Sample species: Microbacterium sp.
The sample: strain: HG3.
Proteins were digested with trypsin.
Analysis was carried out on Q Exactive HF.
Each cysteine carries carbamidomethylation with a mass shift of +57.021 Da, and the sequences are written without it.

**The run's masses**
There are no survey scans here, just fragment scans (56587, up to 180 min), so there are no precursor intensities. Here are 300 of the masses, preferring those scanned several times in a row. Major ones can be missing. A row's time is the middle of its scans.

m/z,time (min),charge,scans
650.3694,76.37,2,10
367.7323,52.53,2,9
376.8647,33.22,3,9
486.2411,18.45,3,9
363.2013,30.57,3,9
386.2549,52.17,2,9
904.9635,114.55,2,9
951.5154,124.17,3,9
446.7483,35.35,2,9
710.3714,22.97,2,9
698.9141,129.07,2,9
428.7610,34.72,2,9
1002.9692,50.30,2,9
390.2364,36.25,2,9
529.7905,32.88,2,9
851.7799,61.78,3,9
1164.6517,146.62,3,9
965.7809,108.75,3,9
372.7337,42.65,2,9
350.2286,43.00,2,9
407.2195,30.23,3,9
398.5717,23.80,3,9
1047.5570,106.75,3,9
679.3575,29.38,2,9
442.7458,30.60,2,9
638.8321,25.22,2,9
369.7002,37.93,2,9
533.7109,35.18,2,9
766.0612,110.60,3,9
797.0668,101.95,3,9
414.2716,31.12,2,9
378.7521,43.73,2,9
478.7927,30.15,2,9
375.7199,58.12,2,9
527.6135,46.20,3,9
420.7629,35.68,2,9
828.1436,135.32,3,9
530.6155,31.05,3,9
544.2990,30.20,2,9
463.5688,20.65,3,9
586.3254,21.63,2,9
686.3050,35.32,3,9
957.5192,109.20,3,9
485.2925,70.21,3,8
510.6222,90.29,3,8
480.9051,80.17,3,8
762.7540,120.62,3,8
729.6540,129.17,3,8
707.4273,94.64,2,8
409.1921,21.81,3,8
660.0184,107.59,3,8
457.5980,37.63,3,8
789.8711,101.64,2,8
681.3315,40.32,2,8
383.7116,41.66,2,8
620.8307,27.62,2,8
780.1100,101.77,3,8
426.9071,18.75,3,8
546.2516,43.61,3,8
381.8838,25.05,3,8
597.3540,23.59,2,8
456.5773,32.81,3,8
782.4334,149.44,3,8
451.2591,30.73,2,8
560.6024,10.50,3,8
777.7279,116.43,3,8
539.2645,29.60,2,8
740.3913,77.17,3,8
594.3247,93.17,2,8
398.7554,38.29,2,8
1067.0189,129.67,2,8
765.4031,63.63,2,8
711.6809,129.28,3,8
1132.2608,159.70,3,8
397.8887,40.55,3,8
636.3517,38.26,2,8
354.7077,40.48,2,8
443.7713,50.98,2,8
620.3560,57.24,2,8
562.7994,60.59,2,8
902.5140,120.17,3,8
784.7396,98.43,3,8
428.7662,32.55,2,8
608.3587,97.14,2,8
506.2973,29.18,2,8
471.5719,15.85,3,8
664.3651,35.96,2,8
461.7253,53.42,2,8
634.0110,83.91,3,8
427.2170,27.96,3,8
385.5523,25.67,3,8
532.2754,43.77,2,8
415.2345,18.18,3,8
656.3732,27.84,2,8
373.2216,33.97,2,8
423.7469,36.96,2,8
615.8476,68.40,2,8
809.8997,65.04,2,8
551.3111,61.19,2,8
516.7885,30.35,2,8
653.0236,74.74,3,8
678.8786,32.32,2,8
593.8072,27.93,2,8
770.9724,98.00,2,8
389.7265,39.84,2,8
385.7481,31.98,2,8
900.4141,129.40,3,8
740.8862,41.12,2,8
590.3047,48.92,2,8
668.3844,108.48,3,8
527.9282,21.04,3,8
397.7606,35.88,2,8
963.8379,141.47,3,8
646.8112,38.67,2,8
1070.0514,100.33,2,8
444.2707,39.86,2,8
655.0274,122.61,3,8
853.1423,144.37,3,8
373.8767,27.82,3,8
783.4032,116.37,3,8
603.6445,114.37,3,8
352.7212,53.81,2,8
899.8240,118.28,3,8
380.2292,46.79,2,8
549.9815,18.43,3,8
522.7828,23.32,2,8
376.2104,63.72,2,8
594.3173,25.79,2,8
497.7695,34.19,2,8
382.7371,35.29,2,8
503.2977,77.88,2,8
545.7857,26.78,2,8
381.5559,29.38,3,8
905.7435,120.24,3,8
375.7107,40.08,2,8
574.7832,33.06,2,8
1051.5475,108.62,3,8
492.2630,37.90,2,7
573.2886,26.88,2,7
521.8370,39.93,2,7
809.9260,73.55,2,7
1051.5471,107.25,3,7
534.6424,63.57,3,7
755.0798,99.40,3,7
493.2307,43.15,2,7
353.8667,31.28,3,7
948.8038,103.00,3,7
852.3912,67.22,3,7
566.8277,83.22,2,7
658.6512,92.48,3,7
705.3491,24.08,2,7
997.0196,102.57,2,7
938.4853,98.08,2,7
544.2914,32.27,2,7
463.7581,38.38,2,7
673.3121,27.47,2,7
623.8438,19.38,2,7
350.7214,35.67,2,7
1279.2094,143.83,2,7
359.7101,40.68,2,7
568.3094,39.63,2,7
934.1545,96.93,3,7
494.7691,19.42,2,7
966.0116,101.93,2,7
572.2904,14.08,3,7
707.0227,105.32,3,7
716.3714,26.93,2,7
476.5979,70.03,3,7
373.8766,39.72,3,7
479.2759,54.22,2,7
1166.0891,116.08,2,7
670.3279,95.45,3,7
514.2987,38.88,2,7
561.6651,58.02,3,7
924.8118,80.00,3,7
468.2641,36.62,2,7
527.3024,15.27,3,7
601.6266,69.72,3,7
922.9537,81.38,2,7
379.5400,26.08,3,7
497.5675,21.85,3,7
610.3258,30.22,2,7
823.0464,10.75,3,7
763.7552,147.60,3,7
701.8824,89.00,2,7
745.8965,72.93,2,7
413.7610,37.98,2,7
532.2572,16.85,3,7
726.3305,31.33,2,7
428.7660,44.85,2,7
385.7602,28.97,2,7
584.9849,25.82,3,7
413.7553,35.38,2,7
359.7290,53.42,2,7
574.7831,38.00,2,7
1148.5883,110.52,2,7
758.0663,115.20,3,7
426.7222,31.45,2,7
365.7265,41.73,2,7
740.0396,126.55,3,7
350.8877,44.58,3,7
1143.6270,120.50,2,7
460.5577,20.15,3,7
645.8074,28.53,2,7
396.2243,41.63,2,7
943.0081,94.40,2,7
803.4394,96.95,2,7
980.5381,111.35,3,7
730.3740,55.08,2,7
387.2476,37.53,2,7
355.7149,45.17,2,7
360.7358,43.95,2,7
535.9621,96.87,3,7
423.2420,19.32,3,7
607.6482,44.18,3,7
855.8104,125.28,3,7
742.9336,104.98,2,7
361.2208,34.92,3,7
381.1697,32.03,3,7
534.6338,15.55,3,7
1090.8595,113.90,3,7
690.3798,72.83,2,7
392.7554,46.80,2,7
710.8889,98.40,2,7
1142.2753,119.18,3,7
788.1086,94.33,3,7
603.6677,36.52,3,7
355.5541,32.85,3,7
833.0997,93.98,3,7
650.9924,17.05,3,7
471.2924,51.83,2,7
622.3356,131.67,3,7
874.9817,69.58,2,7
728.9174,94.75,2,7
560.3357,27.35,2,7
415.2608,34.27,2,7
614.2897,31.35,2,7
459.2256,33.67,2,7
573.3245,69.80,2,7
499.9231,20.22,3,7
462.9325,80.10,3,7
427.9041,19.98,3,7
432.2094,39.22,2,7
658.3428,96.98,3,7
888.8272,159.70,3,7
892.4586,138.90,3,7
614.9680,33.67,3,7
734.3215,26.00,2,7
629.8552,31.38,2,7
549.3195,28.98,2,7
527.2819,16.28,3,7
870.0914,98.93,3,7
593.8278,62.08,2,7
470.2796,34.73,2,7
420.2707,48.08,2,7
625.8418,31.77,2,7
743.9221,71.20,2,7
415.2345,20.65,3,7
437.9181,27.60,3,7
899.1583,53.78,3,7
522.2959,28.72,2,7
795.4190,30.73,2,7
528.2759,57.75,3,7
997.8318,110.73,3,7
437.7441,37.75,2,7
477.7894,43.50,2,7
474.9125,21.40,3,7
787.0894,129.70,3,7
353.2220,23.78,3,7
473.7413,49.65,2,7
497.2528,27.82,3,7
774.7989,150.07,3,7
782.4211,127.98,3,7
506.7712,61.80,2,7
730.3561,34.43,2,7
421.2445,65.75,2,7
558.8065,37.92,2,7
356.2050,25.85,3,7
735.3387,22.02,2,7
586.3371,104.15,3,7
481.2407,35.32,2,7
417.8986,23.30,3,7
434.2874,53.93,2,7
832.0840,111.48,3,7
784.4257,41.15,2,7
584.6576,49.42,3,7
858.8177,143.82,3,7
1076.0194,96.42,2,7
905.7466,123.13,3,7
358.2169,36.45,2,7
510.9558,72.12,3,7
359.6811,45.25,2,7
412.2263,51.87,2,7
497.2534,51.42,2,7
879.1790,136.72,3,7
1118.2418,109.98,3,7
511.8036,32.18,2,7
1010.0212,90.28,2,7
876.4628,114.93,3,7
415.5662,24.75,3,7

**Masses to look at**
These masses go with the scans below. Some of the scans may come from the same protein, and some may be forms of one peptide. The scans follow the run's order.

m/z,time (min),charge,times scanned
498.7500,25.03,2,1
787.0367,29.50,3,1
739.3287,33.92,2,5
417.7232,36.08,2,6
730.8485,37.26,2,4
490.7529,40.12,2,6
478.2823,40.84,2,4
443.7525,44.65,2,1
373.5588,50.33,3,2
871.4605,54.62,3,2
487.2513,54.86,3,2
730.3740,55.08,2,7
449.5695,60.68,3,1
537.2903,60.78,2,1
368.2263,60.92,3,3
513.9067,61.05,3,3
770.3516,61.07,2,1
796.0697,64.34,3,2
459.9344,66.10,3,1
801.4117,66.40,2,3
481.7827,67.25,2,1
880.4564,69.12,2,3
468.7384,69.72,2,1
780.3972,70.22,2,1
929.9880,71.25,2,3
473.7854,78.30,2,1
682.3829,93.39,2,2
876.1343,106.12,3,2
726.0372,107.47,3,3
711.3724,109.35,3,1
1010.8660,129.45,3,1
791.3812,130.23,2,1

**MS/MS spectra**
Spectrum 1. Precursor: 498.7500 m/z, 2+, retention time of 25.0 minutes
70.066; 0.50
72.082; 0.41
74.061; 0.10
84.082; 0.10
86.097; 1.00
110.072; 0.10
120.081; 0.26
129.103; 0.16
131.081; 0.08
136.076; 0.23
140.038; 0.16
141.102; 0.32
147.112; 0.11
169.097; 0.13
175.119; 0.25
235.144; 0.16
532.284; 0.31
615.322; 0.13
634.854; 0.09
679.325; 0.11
Peptide call: GFIM(+15.99)GATAGR (good)
Protein: Pyruvate dehydrogenase (Acetyl-transferring), homodimeric type (aceE, A0ACD4BAR4, Microbacterium maritypicum)
Explained peaks:
m/z 74.061: immonium T
m/z 86.097: immonium L/I
m/z 120.081: immonium F
m/z 175.119: y1
m/z 532.284: y6
m/z 615.322: y7-64
m/z 679.325: y7

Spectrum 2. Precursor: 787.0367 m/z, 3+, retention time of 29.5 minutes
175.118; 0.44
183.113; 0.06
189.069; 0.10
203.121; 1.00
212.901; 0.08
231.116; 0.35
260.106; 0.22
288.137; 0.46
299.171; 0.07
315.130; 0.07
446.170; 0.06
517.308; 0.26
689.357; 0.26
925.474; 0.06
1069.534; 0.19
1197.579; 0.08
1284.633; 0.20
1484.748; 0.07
Peptide call: VMGAADDAGSSLSGAGSHVGDVKDR (good)
Explained peaks:
m/z 175.118: y1
m/z 189.069: MG internal
m/z 203.121: a2
m/z 231.116: b2
m/z 260.106: MGA internal
m/z 288.137: b3
m/z 315.130: GAAD internal
m/z 517.308: y4
m/z 689.357: y6
m/z 925.474: y8
m/z 1069.534: y10
m/z 1197.579: y12
m/z 1284.633: y13
m/z 1484.748: y15

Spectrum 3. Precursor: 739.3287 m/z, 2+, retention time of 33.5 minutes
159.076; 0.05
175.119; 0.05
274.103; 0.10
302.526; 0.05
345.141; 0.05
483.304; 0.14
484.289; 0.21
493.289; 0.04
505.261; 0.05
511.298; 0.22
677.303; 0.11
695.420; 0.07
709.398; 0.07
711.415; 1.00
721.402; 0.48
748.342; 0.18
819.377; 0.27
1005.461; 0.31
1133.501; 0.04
Peptide call: TGDAQWAAGDQMAR (firm)
Protein: Pyruvate dehydrogenase (Acetyl-transferring), homodimeric type (aceE, A0ACD4BAR4, Microbacterium maritypicum)
Explained peaks:
m/z 159.076: b2
m/z 175.119: y1
m/z 274.103: b3
m/z 345.141: b4
m/z 505.261: y4
m/z 677.303: y6
m/z 748.342: y7
m/z 819.377: y8
m/z 1005.461: y9

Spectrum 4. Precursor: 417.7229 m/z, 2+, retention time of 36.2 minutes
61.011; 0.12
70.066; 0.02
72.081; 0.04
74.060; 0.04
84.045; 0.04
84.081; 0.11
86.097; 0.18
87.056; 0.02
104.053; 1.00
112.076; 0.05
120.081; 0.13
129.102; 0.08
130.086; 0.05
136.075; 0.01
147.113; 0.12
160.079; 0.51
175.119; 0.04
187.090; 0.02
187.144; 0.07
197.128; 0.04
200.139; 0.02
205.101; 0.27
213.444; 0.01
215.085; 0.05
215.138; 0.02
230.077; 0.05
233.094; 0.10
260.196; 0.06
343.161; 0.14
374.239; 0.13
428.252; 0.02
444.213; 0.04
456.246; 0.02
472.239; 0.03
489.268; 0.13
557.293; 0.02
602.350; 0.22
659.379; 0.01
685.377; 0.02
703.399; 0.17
Peptide call: MTLDNLK (firm)
Protein: Pyruvate dehydrogenase (Acetyl-transferring), homodimeric type (aceE, A0ACD4BAR4, Microbacterium maritypicum)
Explained peaks:
m/z 74.060: immonium T
m/z 84.081: immonium K-17
m/z 86.097: immonium L/I
m/z 87.056: immonium N
m/z 104.053: immonium M
m/z 129.102: y1-18
m/z 130.086: y1-17
m/z 147.113: y1
m/z 187.144: TL-28 internal
m/z 197.128: TL-18 internal
m/z 205.101: a2
m/z 215.085: b2-18
m/z 215.138: TL internal
m/z 230.077: DN internal
m/z 233.094: b2
m/z 260.196: y2
m/z 343.161: LDN internal
m/z 374.239: y3
m/z 456.246: LDNL internal
m/z 472.239: y4-17
m/z 489.268: y4
m/z 602.350: y5
m/z 703.399: y6

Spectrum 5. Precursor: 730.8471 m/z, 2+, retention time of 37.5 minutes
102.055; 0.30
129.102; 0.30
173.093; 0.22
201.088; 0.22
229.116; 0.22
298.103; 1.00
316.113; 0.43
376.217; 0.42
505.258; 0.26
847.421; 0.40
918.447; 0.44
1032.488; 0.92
Peptide call: EGEIVRDDSTDPK (tentative)
Protein: O-methyltransferase (F6W70_05080, A0A4Y4B5N3, Microbacterium maritypicum), if the peptide is right
Explained peaks:
m/z 102.055: a1
m/z 129.102: y1-18
m/z 298.103: b3-18
m/z 316.113: b3
m/z 1032.488: y9

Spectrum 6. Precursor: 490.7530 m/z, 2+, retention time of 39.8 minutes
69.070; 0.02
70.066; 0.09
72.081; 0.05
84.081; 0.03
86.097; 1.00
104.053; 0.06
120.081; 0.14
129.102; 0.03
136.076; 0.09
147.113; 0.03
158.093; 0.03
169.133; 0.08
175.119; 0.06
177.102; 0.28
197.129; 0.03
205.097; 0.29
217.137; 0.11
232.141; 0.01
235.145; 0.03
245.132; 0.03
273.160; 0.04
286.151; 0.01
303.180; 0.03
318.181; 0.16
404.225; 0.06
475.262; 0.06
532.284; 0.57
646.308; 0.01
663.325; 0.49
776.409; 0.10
Compared with scan 1, this peptide measures about 15.99 Da lighter. Shared peaks include that scan's y1 and y6. Moved by the same mass: that scan's y7 to 663.325.
Peptide call: GFIMGATAGR (firm)
Protein: Pyruvate dehydrogenase (Acetyl-transferring), homodimeric type (aceE, A0ACD4BAR4, Microbacterium maritypicum)
Explained peaks:
m/z 86.097: immonium L/I
m/z 104.053: immonium M
m/z 120.081: immonium F
m/z 158.093: y1-17
m/z 175.119: y1
m/z 177.102: a2
m/z 205.097: b2
m/z 217.137: IM-28 internal
m/z 232.141: y2
m/z 245.132: IM internal
m/z 286.151: y3-17
m/z 303.180: y3
m/z 318.181: b3
m/z 404.225: y4
m/z 475.262: y5
m/z 532.284: y6
m/z 663.325: y7
m/z 776.409: y8

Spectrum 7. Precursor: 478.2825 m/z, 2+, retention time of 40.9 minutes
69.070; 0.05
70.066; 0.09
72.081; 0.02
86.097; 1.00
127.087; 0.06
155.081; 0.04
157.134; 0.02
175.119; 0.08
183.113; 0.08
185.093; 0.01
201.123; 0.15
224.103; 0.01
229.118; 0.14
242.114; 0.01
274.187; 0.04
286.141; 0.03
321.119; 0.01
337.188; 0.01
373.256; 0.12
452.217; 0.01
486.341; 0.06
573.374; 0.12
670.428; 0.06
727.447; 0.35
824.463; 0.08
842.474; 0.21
Peptide call: IDGPSIVVR (firm)
Protein: Pyruvate dehydrogenase (Acetyl-transferring), homodimeric type (aceE, A0ACD4BAR4, Microbacterium maritypicum)
Explained peaks:
m/z 70.066: immonium P
m/z 72.081: immonium V
m/z 86.097: immonium L/I
m/z 127.087: GP-28 internal
m/z 155.081: GP internal
m/z 175.119: y1
m/z 185.093: PS internal
m/z 201.123: a2
m/z 224.103: GPS-18 internal
m/z 229.118: b2
m/z 242.114: GPS internal
m/z 274.187: y2
m/z 286.141: b3
m/z 373.256: y3
m/z 452.217: b5-18
m/z 486.341: y4
m/z 573.374: y5
m/z 670.428: y6
m/z 727.447: y7
m/z 824.463: y8-18
m/z 842.474: y8

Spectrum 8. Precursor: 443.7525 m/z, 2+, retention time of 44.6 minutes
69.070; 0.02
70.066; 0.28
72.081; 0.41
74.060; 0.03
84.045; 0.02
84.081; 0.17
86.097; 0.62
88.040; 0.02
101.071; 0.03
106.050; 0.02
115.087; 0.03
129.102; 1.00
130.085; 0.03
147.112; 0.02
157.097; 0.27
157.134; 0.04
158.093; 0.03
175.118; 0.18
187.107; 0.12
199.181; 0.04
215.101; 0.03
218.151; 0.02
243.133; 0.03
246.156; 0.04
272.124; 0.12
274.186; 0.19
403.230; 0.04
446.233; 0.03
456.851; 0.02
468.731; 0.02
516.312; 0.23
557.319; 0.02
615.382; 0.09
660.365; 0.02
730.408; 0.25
Peptide call: GVDVLEVR (firm)
Protein: Sugar ABC transporter substrate-binding protein (F6W70_01485, A0AAD3ZYM7, Microbacterium maritypicum)
Explained peaks:
m/z 72.081: immonium V
m/z 84.045: immonium E-18
m/z 86.097: immonium L/I
m/z 88.040: immonium D
m/z 129.102: a2
m/z 157.097: b2
m/z 158.093: y1-17
m/z 175.118: y1
m/z 187.107: VD-28 internal
m/z 215.101: VD internal
m/z 243.133: LE internal
m/z 272.124: b3
m/z 274.186: y2
m/z 403.230: y3
m/z 516.312: y4
m/z 615.382: y5
m/z 730.408: y6

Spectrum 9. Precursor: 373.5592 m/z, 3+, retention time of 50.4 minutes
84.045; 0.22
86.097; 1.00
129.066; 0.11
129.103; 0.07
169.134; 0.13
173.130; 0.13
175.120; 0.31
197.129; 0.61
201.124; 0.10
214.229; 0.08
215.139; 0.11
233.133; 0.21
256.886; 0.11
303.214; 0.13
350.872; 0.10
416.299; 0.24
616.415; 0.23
Peptide call: EIM(+15.99)LSLLKR (firm)
Protein: Pyruvate dehydrogenase (Acetyl-transferring), homodimeric type (aceE, A0ACD4BAR4, Microbacterium maritypicum)
Explained peaks:
m/z 84.045: immonium E-18
m/z 86.097: immonium L/I
m/z 173.130: LS-28 internal
m/z 175.120: y1
m/z 201.124: LS internal
m/z 215.139: a2
m/z 303.214: y2
m/z 416.299: y3
m/z 616.415: y5

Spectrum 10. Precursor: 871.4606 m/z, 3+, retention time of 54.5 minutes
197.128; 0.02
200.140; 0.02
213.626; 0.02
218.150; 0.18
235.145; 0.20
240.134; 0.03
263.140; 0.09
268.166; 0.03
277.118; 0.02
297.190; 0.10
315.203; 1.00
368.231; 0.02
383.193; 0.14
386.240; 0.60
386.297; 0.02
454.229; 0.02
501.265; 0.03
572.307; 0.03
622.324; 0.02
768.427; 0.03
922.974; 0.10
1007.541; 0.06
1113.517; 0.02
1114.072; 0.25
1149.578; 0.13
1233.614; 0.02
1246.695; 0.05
Peptide call: YVFEEFAARPRPAAPAAPVADAPAK (good)
Explained peaks:
m/z 197.128: PV internal
m/z 200.140: y2-18
m/z 218.150: y2
m/z 235.145: a2
m/z 240.134: PAA internal
m/z 263.140: b2
m/z 268.166: APV internal
m/z 277.118: FE internal
m/z 297.190: y3-18
m/z 315.203: y3
m/z 368.231: y4-18
m/z 383.193: PVAD internal
m/z 386.240: y4
m/z 454.229: PVADA internal
m/z 501.265: y5
m/z 572.307: y6
m/z 768.427: y8
m/z 922.974: b17^2+
m/z 1007.541: y11
m/z 1113.517: b9
m/z 1114.072: b21^2+
m/z 1149.578: b22^2+
m/z 1233.614: b24^2+
m/z 1246.695: y14

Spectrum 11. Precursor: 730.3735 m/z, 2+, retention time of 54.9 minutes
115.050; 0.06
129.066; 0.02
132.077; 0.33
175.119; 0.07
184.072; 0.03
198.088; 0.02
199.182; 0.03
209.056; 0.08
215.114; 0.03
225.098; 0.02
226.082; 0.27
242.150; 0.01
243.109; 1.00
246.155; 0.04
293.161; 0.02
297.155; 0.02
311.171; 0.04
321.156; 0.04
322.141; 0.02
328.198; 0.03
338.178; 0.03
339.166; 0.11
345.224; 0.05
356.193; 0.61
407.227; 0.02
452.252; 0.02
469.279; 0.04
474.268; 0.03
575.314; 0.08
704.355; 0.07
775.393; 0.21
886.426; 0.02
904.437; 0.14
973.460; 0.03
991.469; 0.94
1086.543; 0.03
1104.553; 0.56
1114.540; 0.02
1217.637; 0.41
Peptide call: NQLISEAETEVAR (firm)
Explained peaks:
m/z 175.119: y1
m/z 215.114: a2
m/z 225.098: b2-18
m/z 226.082: b2-17
m/z 242.150: QL internal
m/z 243.109: b2
m/z 246.155: y2
m/z 328.198: a3
m/z 338.178: b3-18
m/z 339.166: b3-17
m/z 345.224: y3
m/z 356.193: b3
m/z 452.252: b4-17
m/z 469.279: b4
m/z 474.268: y4
m/z 575.314: y5
m/z 704.355: y6
m/z 775.393: y7
m/z 886.426: y8-18
m/z 904.437: y8
m/z 973.460: y9-18
m/z 991.469: y9
m/z 1086.543: y10-18
m/z 1104.553: y10
m/z 1217.637: y11

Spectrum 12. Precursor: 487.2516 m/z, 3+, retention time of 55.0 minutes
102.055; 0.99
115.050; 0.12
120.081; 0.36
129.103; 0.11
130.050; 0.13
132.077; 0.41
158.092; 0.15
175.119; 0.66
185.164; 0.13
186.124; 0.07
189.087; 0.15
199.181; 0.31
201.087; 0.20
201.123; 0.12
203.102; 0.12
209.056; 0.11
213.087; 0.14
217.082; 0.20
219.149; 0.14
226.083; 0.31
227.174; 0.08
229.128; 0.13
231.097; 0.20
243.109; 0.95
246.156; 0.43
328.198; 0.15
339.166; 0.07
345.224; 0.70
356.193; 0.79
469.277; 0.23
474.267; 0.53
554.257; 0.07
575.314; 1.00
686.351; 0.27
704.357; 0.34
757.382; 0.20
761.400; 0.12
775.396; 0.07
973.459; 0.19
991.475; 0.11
The same neutral mass as scan 11, at another charge and at about the same time. The peaks in common include that scan's y1, y2, y3, y4, y5, y6, y7 and y9.
Peptide call: NQLISEAETEVAR (firm)
Explained peaks:
m/z 102.055: immonium E
m/z 158.092: y1-17
m/z 175.119: y1
m/z 189.087: SE-28 internal
m/z 199.181: LI-28 internal
m/z 201.087: EA internal
m/z 201.123: IS internal
m/z 203.102: ET-28 internal
m/z 213.087: ET-18 internal
m/z 217.082: SE internal
m/z 226.083: b2-17
m/z 227.174: LI internal
m/z 229.128: y2-17
m/z 231.097: ET internal
m/z 243.109: b2
m/z 246.156: y2
m/z 328.198: a3
m/z 339.166: b3-17
m/z 345.224: y3
m/z 356.193: b3
m/z 469.277: b4
m/z 474.267: y4
m/z 575.314: y5
m/z 686.351: y6-18
m/z 704.357: y6
m/z 757.382: y7-18
m/z 775.396: y7
m/z 973.459: y9-18
m/z 991.475: y9

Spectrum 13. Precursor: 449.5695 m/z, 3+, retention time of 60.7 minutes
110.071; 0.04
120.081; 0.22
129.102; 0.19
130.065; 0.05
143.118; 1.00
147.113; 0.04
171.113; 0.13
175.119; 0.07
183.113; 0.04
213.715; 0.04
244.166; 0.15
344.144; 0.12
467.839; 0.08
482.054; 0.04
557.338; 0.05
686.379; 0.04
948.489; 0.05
Peptide call: GLLDDFEKANPK (firm)
Protein: Sugar ABC transporter substrate-binding protein (F6W70_01485, A0AAD3ZYM7, Microbacterium maritypicum)
Explained peaks:
m/z 120.081: immonium F
m/z 129.102: y1-18
m/z 143.118: a2
m/z 147.113: y1
m/z 171.113: b2
m/z 244.166: y2
m/z 344.144: LDD internal
m/z 557.338: y5
m/z 686.379: y6
m/z 948.489: y8

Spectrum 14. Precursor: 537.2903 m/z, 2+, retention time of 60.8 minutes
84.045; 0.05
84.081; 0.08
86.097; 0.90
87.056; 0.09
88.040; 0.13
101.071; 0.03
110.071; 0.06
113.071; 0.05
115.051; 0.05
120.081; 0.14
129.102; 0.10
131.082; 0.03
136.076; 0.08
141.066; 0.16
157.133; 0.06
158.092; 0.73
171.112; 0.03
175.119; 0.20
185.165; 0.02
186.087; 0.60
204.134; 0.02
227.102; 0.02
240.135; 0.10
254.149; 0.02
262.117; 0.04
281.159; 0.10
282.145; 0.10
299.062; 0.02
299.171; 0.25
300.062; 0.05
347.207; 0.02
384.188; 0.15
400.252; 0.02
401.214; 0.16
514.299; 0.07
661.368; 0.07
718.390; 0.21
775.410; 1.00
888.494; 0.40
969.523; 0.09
Peptide call: NALGGFLPER (firm)
Protein: Pyruvate dehydrogenase (Acetyl-transferring), homodimeric type (aceE, A0ACD4BAR4, Microbacterium maritypicum)
Explained peaks:
m/z 84.045: immonium E-18
m/z 86.097: immonium L/I
m/z 87.056: a1
m/z 115.051: GG internal
m/z 120.081: immonium F
m/z 158.092: a2
m/z 171.112: LG internal
m/z 175.119: y1
m/z 186.087: b2
m/z 227.102: PE internal
m/z 262.117: GGF internal
m/z 281.159: b3-18
m/z 282.145: b3-17
m/z 299.171: b3
m/z 384.188: y3-17
m/z 401.214: y3
m/z 514.299: y4
m/z 661.368: y5
m/z 718.390: y6
m/z 775.410: y7
m/z 888.494: y8

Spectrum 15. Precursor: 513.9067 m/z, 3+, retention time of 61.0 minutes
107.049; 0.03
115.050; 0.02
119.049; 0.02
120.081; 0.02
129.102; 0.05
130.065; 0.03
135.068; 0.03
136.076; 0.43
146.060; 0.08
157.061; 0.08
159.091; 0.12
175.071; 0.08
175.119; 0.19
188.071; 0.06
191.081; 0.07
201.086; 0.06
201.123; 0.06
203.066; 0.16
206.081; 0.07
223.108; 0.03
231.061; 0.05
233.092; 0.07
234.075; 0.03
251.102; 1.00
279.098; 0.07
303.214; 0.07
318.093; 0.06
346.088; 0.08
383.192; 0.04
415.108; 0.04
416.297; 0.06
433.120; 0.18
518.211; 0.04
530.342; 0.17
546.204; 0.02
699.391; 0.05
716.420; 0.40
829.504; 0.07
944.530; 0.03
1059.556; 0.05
Peptide call: DYSDDDIWNLKR (firm)
Protein: Pyruvate dehydrogenase (Acetyl-transferring), homodimeric type (aceE, A0ACD4BAR4, Microbacterium maritypicum)
Explained peaks:
m/z 136.076: immonium Y
m/z 159.091: immonium W
m/z 175.071: SD-28 internal
m/z 175.119: y1
m/z 203.066: SD internal
m/z 231.061: DD internal
m/z 251.102: a2
m/z 279.098: b2
m/z 303.214: y2
m/z 318.093: SDD internal
m/z 346.088: DDD internal
m/z 416.297: y3
m/z 433.120: SDDD internal
m/z 530.342: y4
m/z 699.391: y5-17
m/z 716.420: y5
m/z 829.504: y6
m/z 944.530: y7
m/z 1059.556: y8

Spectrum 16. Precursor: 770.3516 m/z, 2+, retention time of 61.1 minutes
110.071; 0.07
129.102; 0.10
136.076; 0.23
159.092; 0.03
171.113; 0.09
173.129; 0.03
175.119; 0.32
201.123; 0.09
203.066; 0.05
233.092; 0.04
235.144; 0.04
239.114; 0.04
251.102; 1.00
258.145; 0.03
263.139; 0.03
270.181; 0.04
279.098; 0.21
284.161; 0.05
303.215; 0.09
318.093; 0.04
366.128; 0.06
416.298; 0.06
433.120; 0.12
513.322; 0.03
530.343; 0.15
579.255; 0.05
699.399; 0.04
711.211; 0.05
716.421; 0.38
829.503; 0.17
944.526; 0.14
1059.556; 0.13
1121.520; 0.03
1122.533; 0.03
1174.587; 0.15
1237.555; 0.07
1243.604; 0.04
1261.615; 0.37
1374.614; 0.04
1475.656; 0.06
The same neutral mass as scan 15, in a different charge state and at about the same time. The peaks in common include that scan's y1, y2, y3, y4, y5, y6, y7 and y8.
Peptide call: DYSDDDIWNLKR (good)
Protein: Pyruvate dehydrogenase (Acetyl-transferring), homodimeric type (aceE, A0ACD4BAR4, Microbacterium maritypicum)
Explained peaks:
m/z 136.076: immonium Y
m/z 159.092: immonium W
m/z 175.119: y1
m/z 203.066: SD internal
m/z 251.102: a2
m/z 279.098: b2
m/z 303.215: y2
m/z 318.093: SDD internal
m/z 366.128: b3
m/z 416.298: y3
m/z 433.120: SDDD internal
m/z 530.343: y4
m/z 699.399: y5-17
m/z 711.211: b6
m/z 716.421: y5
m/z 829.503: y6
m/z 944.526: y7
m/z 1059.556: y8
m/z 1174.587: y9
m/z 1243.604: y10-18
m/z 1261.615: y10

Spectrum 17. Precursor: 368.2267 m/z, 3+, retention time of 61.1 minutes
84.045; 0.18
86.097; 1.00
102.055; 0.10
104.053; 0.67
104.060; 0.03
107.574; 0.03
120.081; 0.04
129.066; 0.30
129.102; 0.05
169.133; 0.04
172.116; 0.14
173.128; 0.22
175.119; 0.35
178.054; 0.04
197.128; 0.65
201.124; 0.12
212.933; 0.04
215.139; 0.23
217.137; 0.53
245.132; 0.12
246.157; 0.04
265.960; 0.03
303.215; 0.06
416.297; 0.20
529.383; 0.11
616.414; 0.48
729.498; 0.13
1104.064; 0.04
Against scan 9, the neutral mass is about 16.00 Da lighter. Shared peaks include that scan's y1, y2, y3 and y5.
Peptide call: EIMLSLLKR (firm)
Protein: Pyruvate dehydrogenase (Acetyl-transferring), homodimeric type (aceE, A0ACD4BAR4, Microbacterium maritypicum)
Explained peaks:
m/z 84.045: immonium E-18
m/z 86.097: immonium L/I
m/z 102.055: a1
m/z 104.053: immonium M
m/z 173.128: LS-28 internal
m/z 175.119: y1
m/z 201.124: LS internal
m/z 215.139: a2
m/z 217.137: IM-28 internal
m/z 245.132: IM internal
m/z 303.215: y2
m/z 416.297: y3
m/z 529.383: y4
m/z 616.414: y5
m/z 729.498: y6

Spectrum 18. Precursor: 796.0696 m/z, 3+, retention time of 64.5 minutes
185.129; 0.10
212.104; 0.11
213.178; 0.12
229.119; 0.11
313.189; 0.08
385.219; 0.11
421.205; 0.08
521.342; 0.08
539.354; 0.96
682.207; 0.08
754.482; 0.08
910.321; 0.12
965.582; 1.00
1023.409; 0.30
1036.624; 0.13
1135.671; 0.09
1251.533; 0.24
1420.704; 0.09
Peptide call: not identified

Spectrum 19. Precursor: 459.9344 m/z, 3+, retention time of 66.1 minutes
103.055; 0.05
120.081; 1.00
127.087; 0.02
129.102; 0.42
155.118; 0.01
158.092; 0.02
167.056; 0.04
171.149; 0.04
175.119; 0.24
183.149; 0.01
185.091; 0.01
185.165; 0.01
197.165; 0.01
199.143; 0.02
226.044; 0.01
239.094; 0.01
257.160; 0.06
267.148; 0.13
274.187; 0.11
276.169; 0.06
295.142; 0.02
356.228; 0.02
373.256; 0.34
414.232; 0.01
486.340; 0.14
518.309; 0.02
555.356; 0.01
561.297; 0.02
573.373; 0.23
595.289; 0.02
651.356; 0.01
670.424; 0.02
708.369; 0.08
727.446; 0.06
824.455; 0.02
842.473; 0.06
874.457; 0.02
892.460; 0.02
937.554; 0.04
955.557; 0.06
Compared with scan 7, the neutral mass is about 422.23 Da heavier. The peaks in common include that scan's y1, y2, y3, y4, y5, y6, y7 and y8. Moved by the same mass: that scan's b2 to 651.356 (b5 here), b3 to 708.369 (b6 here).
Peptide call: FFKIDGPSIVVR (firm)
Protein: Pyruvate dehydrogenase (Acetyl-transferring), homodimeric type (aceE, A0ACD4BAR4, Microbacterium maritypicum)
Explained peaks:
m/z 120.081: immonium F
m/z 158.092: y1-17
m/z 171.149: VV-28 internal
m/z 175.119: y1
m/z 185.091: PS internal
m/z 199.143: VV internal
m/z 257.160: y2-17
m/z 267.148: a2
m/z 274.187: y2
m/z 276.169: FK internal
m/z 295.142: b2
m/z 356.228: y3-17
m/z 373.256: y3
m/z 414.232: KIDG internal
m/z 486.340: y4
m/z 518.309: b4-18
m/z 555.356: y5-18
m/z 573.373: y5
m/z 651.356: b5
m/z 670.424: y6
m/z 708.369: b6
m/z 727.446: y7
m/z 824.455: y8-18
m/z 842.473: y8
m/z 892.460: b8
m/z 937.554: y9-18
m/z 955.557: y9

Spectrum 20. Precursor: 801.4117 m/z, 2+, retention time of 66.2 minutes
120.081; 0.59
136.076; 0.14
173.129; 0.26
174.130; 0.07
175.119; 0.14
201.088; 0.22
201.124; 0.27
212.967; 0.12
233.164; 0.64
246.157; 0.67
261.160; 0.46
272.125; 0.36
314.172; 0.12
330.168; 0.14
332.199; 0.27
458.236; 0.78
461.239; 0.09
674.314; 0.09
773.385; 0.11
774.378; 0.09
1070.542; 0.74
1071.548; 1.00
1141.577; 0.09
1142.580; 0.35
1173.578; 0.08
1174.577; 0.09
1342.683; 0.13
Peptide call: FLAEAPSIVTDPDAR (firm)
Explained peaks:
m/z 120.081: immonium F
m/z 173.129: SI-28 internal
m/z 174.130: SI-28 internal M+1
m/z 175.119: y1
m/z 201.088: AE internal
m/z 201.124: SI internal
m/z 233.164: a2
m/z 246.157: y2
m/z 261.160: b2
m/z 272.125: AEA internal
m/z 314.172: LAE internal
m/z 332.199: b3
m/z 458.236: y4
m/z 461.239: b4
m/z 674.314: y6
m/z 773.385: y7
m/z 1070.542: y10
m/z 1141.577: y11

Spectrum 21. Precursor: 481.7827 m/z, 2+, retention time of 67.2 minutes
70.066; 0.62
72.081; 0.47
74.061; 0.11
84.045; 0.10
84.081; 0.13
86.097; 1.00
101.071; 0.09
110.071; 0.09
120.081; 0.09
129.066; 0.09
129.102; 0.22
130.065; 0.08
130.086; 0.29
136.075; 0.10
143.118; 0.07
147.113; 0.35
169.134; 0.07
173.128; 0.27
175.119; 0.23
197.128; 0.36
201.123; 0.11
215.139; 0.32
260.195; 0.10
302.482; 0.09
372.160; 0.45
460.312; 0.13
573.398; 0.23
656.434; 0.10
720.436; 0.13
Compared with scan 9, this peptide measures about 156.10 Da lighter. Shifted by that mass: scan 9's y2 to 147.113 (y1 here), y3 to 260.195 (y2 here), y5 to 460.312 (y4 here).
Peptide call: EIM(+15.99)LSLLK (firm)
Protein: Pyruvate dehydrogenase (Acetyl-transferring), homodimeric type (aceE, A0ACD4BAR4, Microbacterium maritypicum)
Explained peaks:
m/z 84.045: immonium E-18
m/z 84.081: immonium K-17
m/z 86.097: immonium L/I
m/z 129.102: y1-18
m/z 130.086: y1-17
m/z 147.113: y1
m/z 173.128: LS-28 internal
m/z 201.123: LS internal
m/z 215.139: a2
m/z 260.195: y2
m/z 372.160: b3-18
m/z 460.312: y4
m/z 573.398: y5
m/z 656.434: y6-64
m/z 720.436: y6

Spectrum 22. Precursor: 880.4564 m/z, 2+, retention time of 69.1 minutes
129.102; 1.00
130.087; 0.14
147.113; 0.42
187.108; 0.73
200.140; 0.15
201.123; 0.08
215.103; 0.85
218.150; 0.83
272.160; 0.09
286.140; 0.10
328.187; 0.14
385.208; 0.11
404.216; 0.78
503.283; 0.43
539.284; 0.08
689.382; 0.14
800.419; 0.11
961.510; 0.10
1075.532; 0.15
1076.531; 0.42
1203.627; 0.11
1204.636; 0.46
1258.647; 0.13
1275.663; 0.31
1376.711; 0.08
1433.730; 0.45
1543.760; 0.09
Peptide call: DVLGTAKDEAASVVGEAK (firm)
Explained peaks:
m/z 129.102: y1-18
m/z 130.087: y1-17
m/z 147.113: y1
m/z 187.108: a2
m/z 200.140: y2-18
m/z 201.123: y2-17
m/z 215.103: b2
m/z 218.150: y2
m/z 272.160: LGT internal
m/z 286.140: VGE internal
m/z 328.187: b3
m/z 385.208: b4
m/z 404.216: y4
m/z 503.283: y5
m/z 539.284: b6-18
m/z 689.382: y7
m/z 800.419: b8
m/z 1075.532: y11
m/z 1203.627: y12

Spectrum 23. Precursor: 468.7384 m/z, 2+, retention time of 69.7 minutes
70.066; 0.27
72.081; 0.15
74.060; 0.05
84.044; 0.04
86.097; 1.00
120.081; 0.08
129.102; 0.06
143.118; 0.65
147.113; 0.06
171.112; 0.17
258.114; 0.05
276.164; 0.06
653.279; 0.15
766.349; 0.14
Peptide call: GLLDDFEK (good)
Protein: Sugar ABC transporter substrate-binding protein (F6W70_01485, A0AAD3ZYM7, Microbacterium maritypicum)
Explained peaks:
m/z 84.044: immonium E-18
m/z 86.097: immonium L/I
m/z 120.081: immonium F
m/z 129.102: y1-18
m/z 143.118: a2
m/z 147.113: y1
m/z 171.112: b2
m/z 653.279: y5
m/z 766.349: y6

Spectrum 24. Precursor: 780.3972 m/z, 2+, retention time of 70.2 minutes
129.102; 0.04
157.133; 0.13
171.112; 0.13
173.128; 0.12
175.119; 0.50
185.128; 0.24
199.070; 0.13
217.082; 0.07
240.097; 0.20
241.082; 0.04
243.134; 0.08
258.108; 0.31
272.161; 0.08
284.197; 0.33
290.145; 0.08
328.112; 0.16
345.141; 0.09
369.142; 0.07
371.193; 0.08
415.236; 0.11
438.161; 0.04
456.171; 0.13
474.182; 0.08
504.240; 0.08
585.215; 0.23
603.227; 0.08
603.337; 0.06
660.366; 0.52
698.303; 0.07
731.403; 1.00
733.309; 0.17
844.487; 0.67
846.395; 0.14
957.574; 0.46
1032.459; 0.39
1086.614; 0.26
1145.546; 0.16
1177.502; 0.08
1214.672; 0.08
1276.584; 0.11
Peptide call: ESEQELIAGTLVDR (firm)
Explained peaks:
m/z 175.119: y1
m/z 199.070: b2-18
m/z 217.082: b2
m/z 240.097: EQ-18 internal
m/z 243.134: EL internal
m/z 258.108: EQ internal
m/z 272.161: GTL internal
m/z 290.145: y2
m/z 328.112: b3-18
m/z 345.141: SEQ internal
m/z 371.193: QEL internal
m/z 456.171: b4-18
m/z 474.182: b4
m/z 585.215: b5-18
m/z 603.227: b5
m/z 660.366: y6
m/z 698.303: b6-18
m/z 731.403: y7
m/z 844.487: y8
m/z 957.574: y9
m/z 1086.614: y10
m/z 1214.672: y11
Probably co-isolated: AIVMIGEIGGDAEER (2+, m/z 780.39): b2 185.128, b3 284.197, b4 415.236, y4 504.240, y7 733.309, y8 846.395, y10 1032.459, y11 1145.546, y12 1276.584

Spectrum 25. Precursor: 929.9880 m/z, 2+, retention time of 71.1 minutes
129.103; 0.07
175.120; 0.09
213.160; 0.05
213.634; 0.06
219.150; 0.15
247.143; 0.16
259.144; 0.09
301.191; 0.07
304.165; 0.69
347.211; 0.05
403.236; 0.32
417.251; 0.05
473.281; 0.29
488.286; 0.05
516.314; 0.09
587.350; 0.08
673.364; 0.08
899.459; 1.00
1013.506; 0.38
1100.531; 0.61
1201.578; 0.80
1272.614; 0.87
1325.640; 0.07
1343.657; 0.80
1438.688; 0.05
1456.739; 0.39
Peptide call: GVFVLAATSNPEAEGLQR (firm)
Explained peaks:
m/z 129.103: a2
m/z 175.120: y1
m/z 213.160: VL internal
m/z 219.150: VF-28 internal
m/z 247.143: VF internal
m/z 304.165: b3
m/z 403.236: b4
m/z 473.281: y4
m/z 516.314: b5
m/z 587.350: b6
m/z 673.364: y6
m/z 899.459: y8
m/z 1013.506: y9
m/z 1100.531: y10
m/z 1201.578: y11
m/z 1272.614: y12
m/z 1325.640: y13-18
m/z 1343.657: y13
m/z 1456.739: y14

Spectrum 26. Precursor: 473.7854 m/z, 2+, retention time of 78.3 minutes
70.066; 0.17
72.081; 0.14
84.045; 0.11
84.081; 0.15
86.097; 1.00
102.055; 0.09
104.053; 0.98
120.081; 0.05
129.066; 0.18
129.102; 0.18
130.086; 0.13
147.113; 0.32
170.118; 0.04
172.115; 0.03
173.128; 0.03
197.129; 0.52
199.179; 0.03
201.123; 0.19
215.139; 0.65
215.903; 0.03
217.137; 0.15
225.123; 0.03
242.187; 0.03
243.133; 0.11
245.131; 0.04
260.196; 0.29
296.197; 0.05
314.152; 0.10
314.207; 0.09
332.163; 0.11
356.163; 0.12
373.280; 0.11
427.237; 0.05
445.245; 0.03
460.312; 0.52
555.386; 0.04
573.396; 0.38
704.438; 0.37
Against scan 21, this peptide measures about 15.99 Da lighter. The peaks in common include that scan's y1, y2, y4 and y5. Shifted by that mass: scan 21's y6 to 704.438.
Peptide call: EIMLSLLK (firm)
Protein: Pyruvate dehydrogenase (Acetyl-transferring), homodimeric type (aceE, A0ACD4BAR4, Microbacterium maritypicum)
Explained peaks:
m/z 84.045: immonium E-18
m/z 84.081: immonium K-17
m/z 86.097: immonium L/I
m/z 102.055: a1
m/z 104.053: immonium M
m/z 129.102: y1-18
m/z 130.086: y1-17
m/z 147.113: y1
m/z 173.128: LS-28 internal
m/z 201.123: LS internal
m/z 215.139: a2
m/z 217.137: IM-28 internal
m/z 225.123: b2-18
m/z 242.187: y2-18
m/z 243.133: b2
m/z 245.131: IM internal
m/z 260.196: y2
m/z 296.197: LSL-18 internal
m/z 314.152: MLS-18 internal
m/z 314.207: LSL internal
m/z 332.163: MLS internal
m/z 356.163: b3-18
m/z 373.280: y3
m/z 445.245: IMLS internal
m/z 460.312: y4
m/z 555.386: y5-18
m/z 573.396: y5
m/z 704.438: y6

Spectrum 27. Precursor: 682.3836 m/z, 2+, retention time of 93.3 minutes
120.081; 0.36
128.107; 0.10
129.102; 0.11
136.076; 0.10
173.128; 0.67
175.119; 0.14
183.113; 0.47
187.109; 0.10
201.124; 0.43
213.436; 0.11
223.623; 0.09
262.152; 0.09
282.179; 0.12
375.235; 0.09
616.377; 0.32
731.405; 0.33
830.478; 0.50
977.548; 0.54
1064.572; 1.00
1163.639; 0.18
Peptide call: VTVSFVDQLLSR (firm)
Explained peaks:
m/z 120.081: immonium F
m/z 173.128: a2
m/z 175.119: y1
m/z 183.113: b2-18
m/z 187.109: VS internal
m/z 201.124: b2
m/z 262.152: y2
m/z 282.179: b3-18
m/z 375.235: y3
m/z 616.377: y5
m/z 731.405: y6
m/z 830.478: y7
m/z 977.548: y8
m/z 1064.572: y9
m/z 1163.639: y10

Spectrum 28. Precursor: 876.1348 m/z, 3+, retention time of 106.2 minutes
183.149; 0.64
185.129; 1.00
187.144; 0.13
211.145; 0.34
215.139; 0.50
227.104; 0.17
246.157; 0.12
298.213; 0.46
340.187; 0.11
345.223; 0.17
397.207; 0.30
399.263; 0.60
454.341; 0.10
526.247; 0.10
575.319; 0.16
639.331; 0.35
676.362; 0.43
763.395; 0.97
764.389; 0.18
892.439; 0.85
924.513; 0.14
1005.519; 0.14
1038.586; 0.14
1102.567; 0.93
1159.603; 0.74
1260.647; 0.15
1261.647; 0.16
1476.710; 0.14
Peptide call: ALLTPEGLELLDTTGPIESTTEVAR (firm)
Explained peaks:
m/z 183.149: PI-28 internal
m/z 185.129: b2
m/z 187.144: LT-28 internal
m/z 211.145: PI internal
m/z 215.139: LT internal
m/z 227.104: PE internal
m/z 246.157: y2
m/z 298.213: b3
m/z 340.187: PIE internal
m/z 345.223: y3
m/z 397.207: PEGL internal
m/z 399.263: b4
m/z 575.319: y5
m/z 639.331: PEGLEL internal
m/z 676.362: y6
m/z 763.395: y7
m/z 892.439: y8
m/z 924.513: b9
m/z 1005.519: y9
m/z 1102.567: y10
m/z 1159.603: y11
m/z 1260.647: y12
m/z 1261.647: y12 M+1
m/z 1476.710: y14

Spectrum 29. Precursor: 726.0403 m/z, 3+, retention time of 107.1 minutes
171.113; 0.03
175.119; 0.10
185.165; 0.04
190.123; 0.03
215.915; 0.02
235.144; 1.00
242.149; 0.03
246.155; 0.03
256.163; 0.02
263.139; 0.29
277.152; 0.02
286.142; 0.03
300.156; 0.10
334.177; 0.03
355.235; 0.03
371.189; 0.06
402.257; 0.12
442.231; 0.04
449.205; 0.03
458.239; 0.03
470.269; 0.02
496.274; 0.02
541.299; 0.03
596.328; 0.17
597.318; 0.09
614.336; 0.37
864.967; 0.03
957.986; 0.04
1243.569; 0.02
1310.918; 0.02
Peptide call: YVADLAAVLTEVAMDPDRAR (good)
Explained peaks:
m/z 171.113: VA internal
m/z 175.119: y1
m/z 235.144: a2
m/z 242.149: AAV internal
m/z 246.155: y2
m/z 256.163: LAA internal
m/z 263.139: b2
m/z 286.142: VAD internal
m/z 300.156: ADL internal
m/z 334.177: b3
m/z 355.235: LAAV internal
m/z 371.189: ADLA internal
m/z 402.257: y3
m/z 449.205: b4
m/z 596.328: y5-18
m/z 614.336: y5
m/z 1243.569: y11-17

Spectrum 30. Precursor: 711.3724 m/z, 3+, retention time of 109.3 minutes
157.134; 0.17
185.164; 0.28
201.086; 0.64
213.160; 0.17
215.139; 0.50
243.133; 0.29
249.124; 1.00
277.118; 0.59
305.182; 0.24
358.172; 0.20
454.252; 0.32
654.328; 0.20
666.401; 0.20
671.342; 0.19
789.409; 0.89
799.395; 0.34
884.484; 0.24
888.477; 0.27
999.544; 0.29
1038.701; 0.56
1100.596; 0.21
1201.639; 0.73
Peptide call: EFVLEEAITTDFALVHAAR (good)
Explained peaks:
m/z 185.164: VL-28 internal
m/z 201.086: EA internal
m/z 213.160: VL internal
m/z 215.139: IT internal
m/z 243.133: LE internal
m/z 249.124: a2
m/z 277.118: b2
m/z 358.172: b3-18
m/z 454.252: y4
m/z 666.401: y6
m/z 999.544: y9
m/z 1100.596: y10
m/z 1201.639: y11

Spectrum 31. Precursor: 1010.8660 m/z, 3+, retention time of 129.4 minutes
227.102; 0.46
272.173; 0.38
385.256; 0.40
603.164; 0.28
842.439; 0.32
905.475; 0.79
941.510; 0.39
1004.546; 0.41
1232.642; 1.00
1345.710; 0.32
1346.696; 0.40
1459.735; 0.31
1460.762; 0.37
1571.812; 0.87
Peptide call: DRLSEAGLVFSGLNPELDLVEYVELPR (good)
Explained peaks:
m/z 227.102: PE internal
m/z 272.173: y2
m/z 385.256: y3
m/z 842.439: b8
m/z 905.475: y7
m/z 941.510: b9
m/z 1004.546: y8
m/z 1232.642: b12
m/z 1345.710: b13
m/z 1459.735: b14
m/z 1571.812: y13

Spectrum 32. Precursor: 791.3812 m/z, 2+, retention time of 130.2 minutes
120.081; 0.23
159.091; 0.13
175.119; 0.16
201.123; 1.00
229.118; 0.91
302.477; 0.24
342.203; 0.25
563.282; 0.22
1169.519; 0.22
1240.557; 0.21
Peptide call: DLLASWDAFWTEK (good)
Protein: Sugar ABC transporter substrate-binding protein (F6W70_01485, A0AAD3ZYM7, Microbacterium maritypicum)
Explained peaks:
m/z 120.081: immonium F
m/z 159.091: immonium W
m/z 201.123: a2
m/z 229.118: b2
m/z 342.203: b3
m/z 563.282: y4
m/z 1169.519: y9
m/z 1240.557: y10

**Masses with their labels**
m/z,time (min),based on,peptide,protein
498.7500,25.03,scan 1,GFIM(+15.99)GATAGR,aceE
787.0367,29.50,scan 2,VMGAADDAGSSLSGAGSHVGDVKDR,-
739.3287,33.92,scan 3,TGDAQWAAGDQMAR,aceE
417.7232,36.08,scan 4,MTLDNLK,aceE
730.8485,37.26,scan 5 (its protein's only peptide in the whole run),EGEIVRDDSTDPK (uncertain),"O-methyltransferase (A0A4Y4B5N3), if the peptide is right (rests on one peptide)"
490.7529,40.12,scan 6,GFIMGATAGR,aceE
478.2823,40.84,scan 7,IDGPSIVVR,aceE
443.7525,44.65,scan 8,GVDVLEVR,Sugar ABC transporter substrate-binding protein (A0AAD3ZYM7)
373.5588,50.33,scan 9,EIM(+15.99)LSLLKR,aceE
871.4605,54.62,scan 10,YVFEEFAARPRPAAPAAPVADAPAK,-
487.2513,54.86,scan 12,NQLISEAETEVAR,-
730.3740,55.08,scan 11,NQLISEAETEVAR,-
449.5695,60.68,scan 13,GLLDDFEKANPK,Sugar ABC transporter substrate-binding protein (A0AAD3ZYM7)
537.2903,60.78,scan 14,NALGGFLPER,aceE
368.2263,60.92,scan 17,EIMLSLLKR,aceE
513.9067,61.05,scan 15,DYSDDDIWNLKR,aceE
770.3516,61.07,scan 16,DYSDDDIWNLKR,aceE
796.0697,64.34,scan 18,unlabelled,-
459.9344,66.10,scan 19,FFKIDGPSIVVR,aceE
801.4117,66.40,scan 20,FLAEAPSIVTDPDAR,-
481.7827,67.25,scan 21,EIM(+15.99)LSLLK,aceE
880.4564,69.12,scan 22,DVLGTAKDEAASVVGEAK,-
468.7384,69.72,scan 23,GLLDDFEK,Sugar ABC transporter substrate-binding protein (A0AAD3ZYM7)
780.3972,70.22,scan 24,ESEQELIAGTLVDR,-
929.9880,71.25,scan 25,GVFVLAATSNPEAEGLQR,-
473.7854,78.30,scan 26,EIMLSLLK,aceE
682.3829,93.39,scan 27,VTVSFVDQLLSR,-
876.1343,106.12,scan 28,ALLTPEGLELLDTTGPIESTTEVAR,-
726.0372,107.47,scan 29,YVADLAAVLTEVAMDPDRAR,-
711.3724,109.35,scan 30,EFVLEEAITTDFALVHAAR,-
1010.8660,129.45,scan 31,DRLSEAGLVFSGLNPELDLVEYVELPR,-
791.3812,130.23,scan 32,DLLASWDAFWTEK,Sugar ABC transporter substrate-binding protein (A0AAD3ZYM7)

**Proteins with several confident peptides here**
- Scans 1, 3, 4, 6, 7, 9, 14, 15, 16, 17, 19, 21 and 26: 9 peptides of Pyruvate dehydrogenase (Acetyl-transferring), homodimeric type (aceE, A0ACD4BAR4, Microbacterium maritypicum). These scans cover residues 42-50, 359-370, 421-427, 469-478, 620-643 and 857-868 of its 908 residues.
- Scans 8, 13, 23 and 32: 4 peptides of Sugar ABC transporter substrate-binding protein (F6W70_01485, A0AAD3ZYM7, Microbacterium maritypicum). These scans cover residues 54-65, 91-98 and 418-430 of its 436 residues.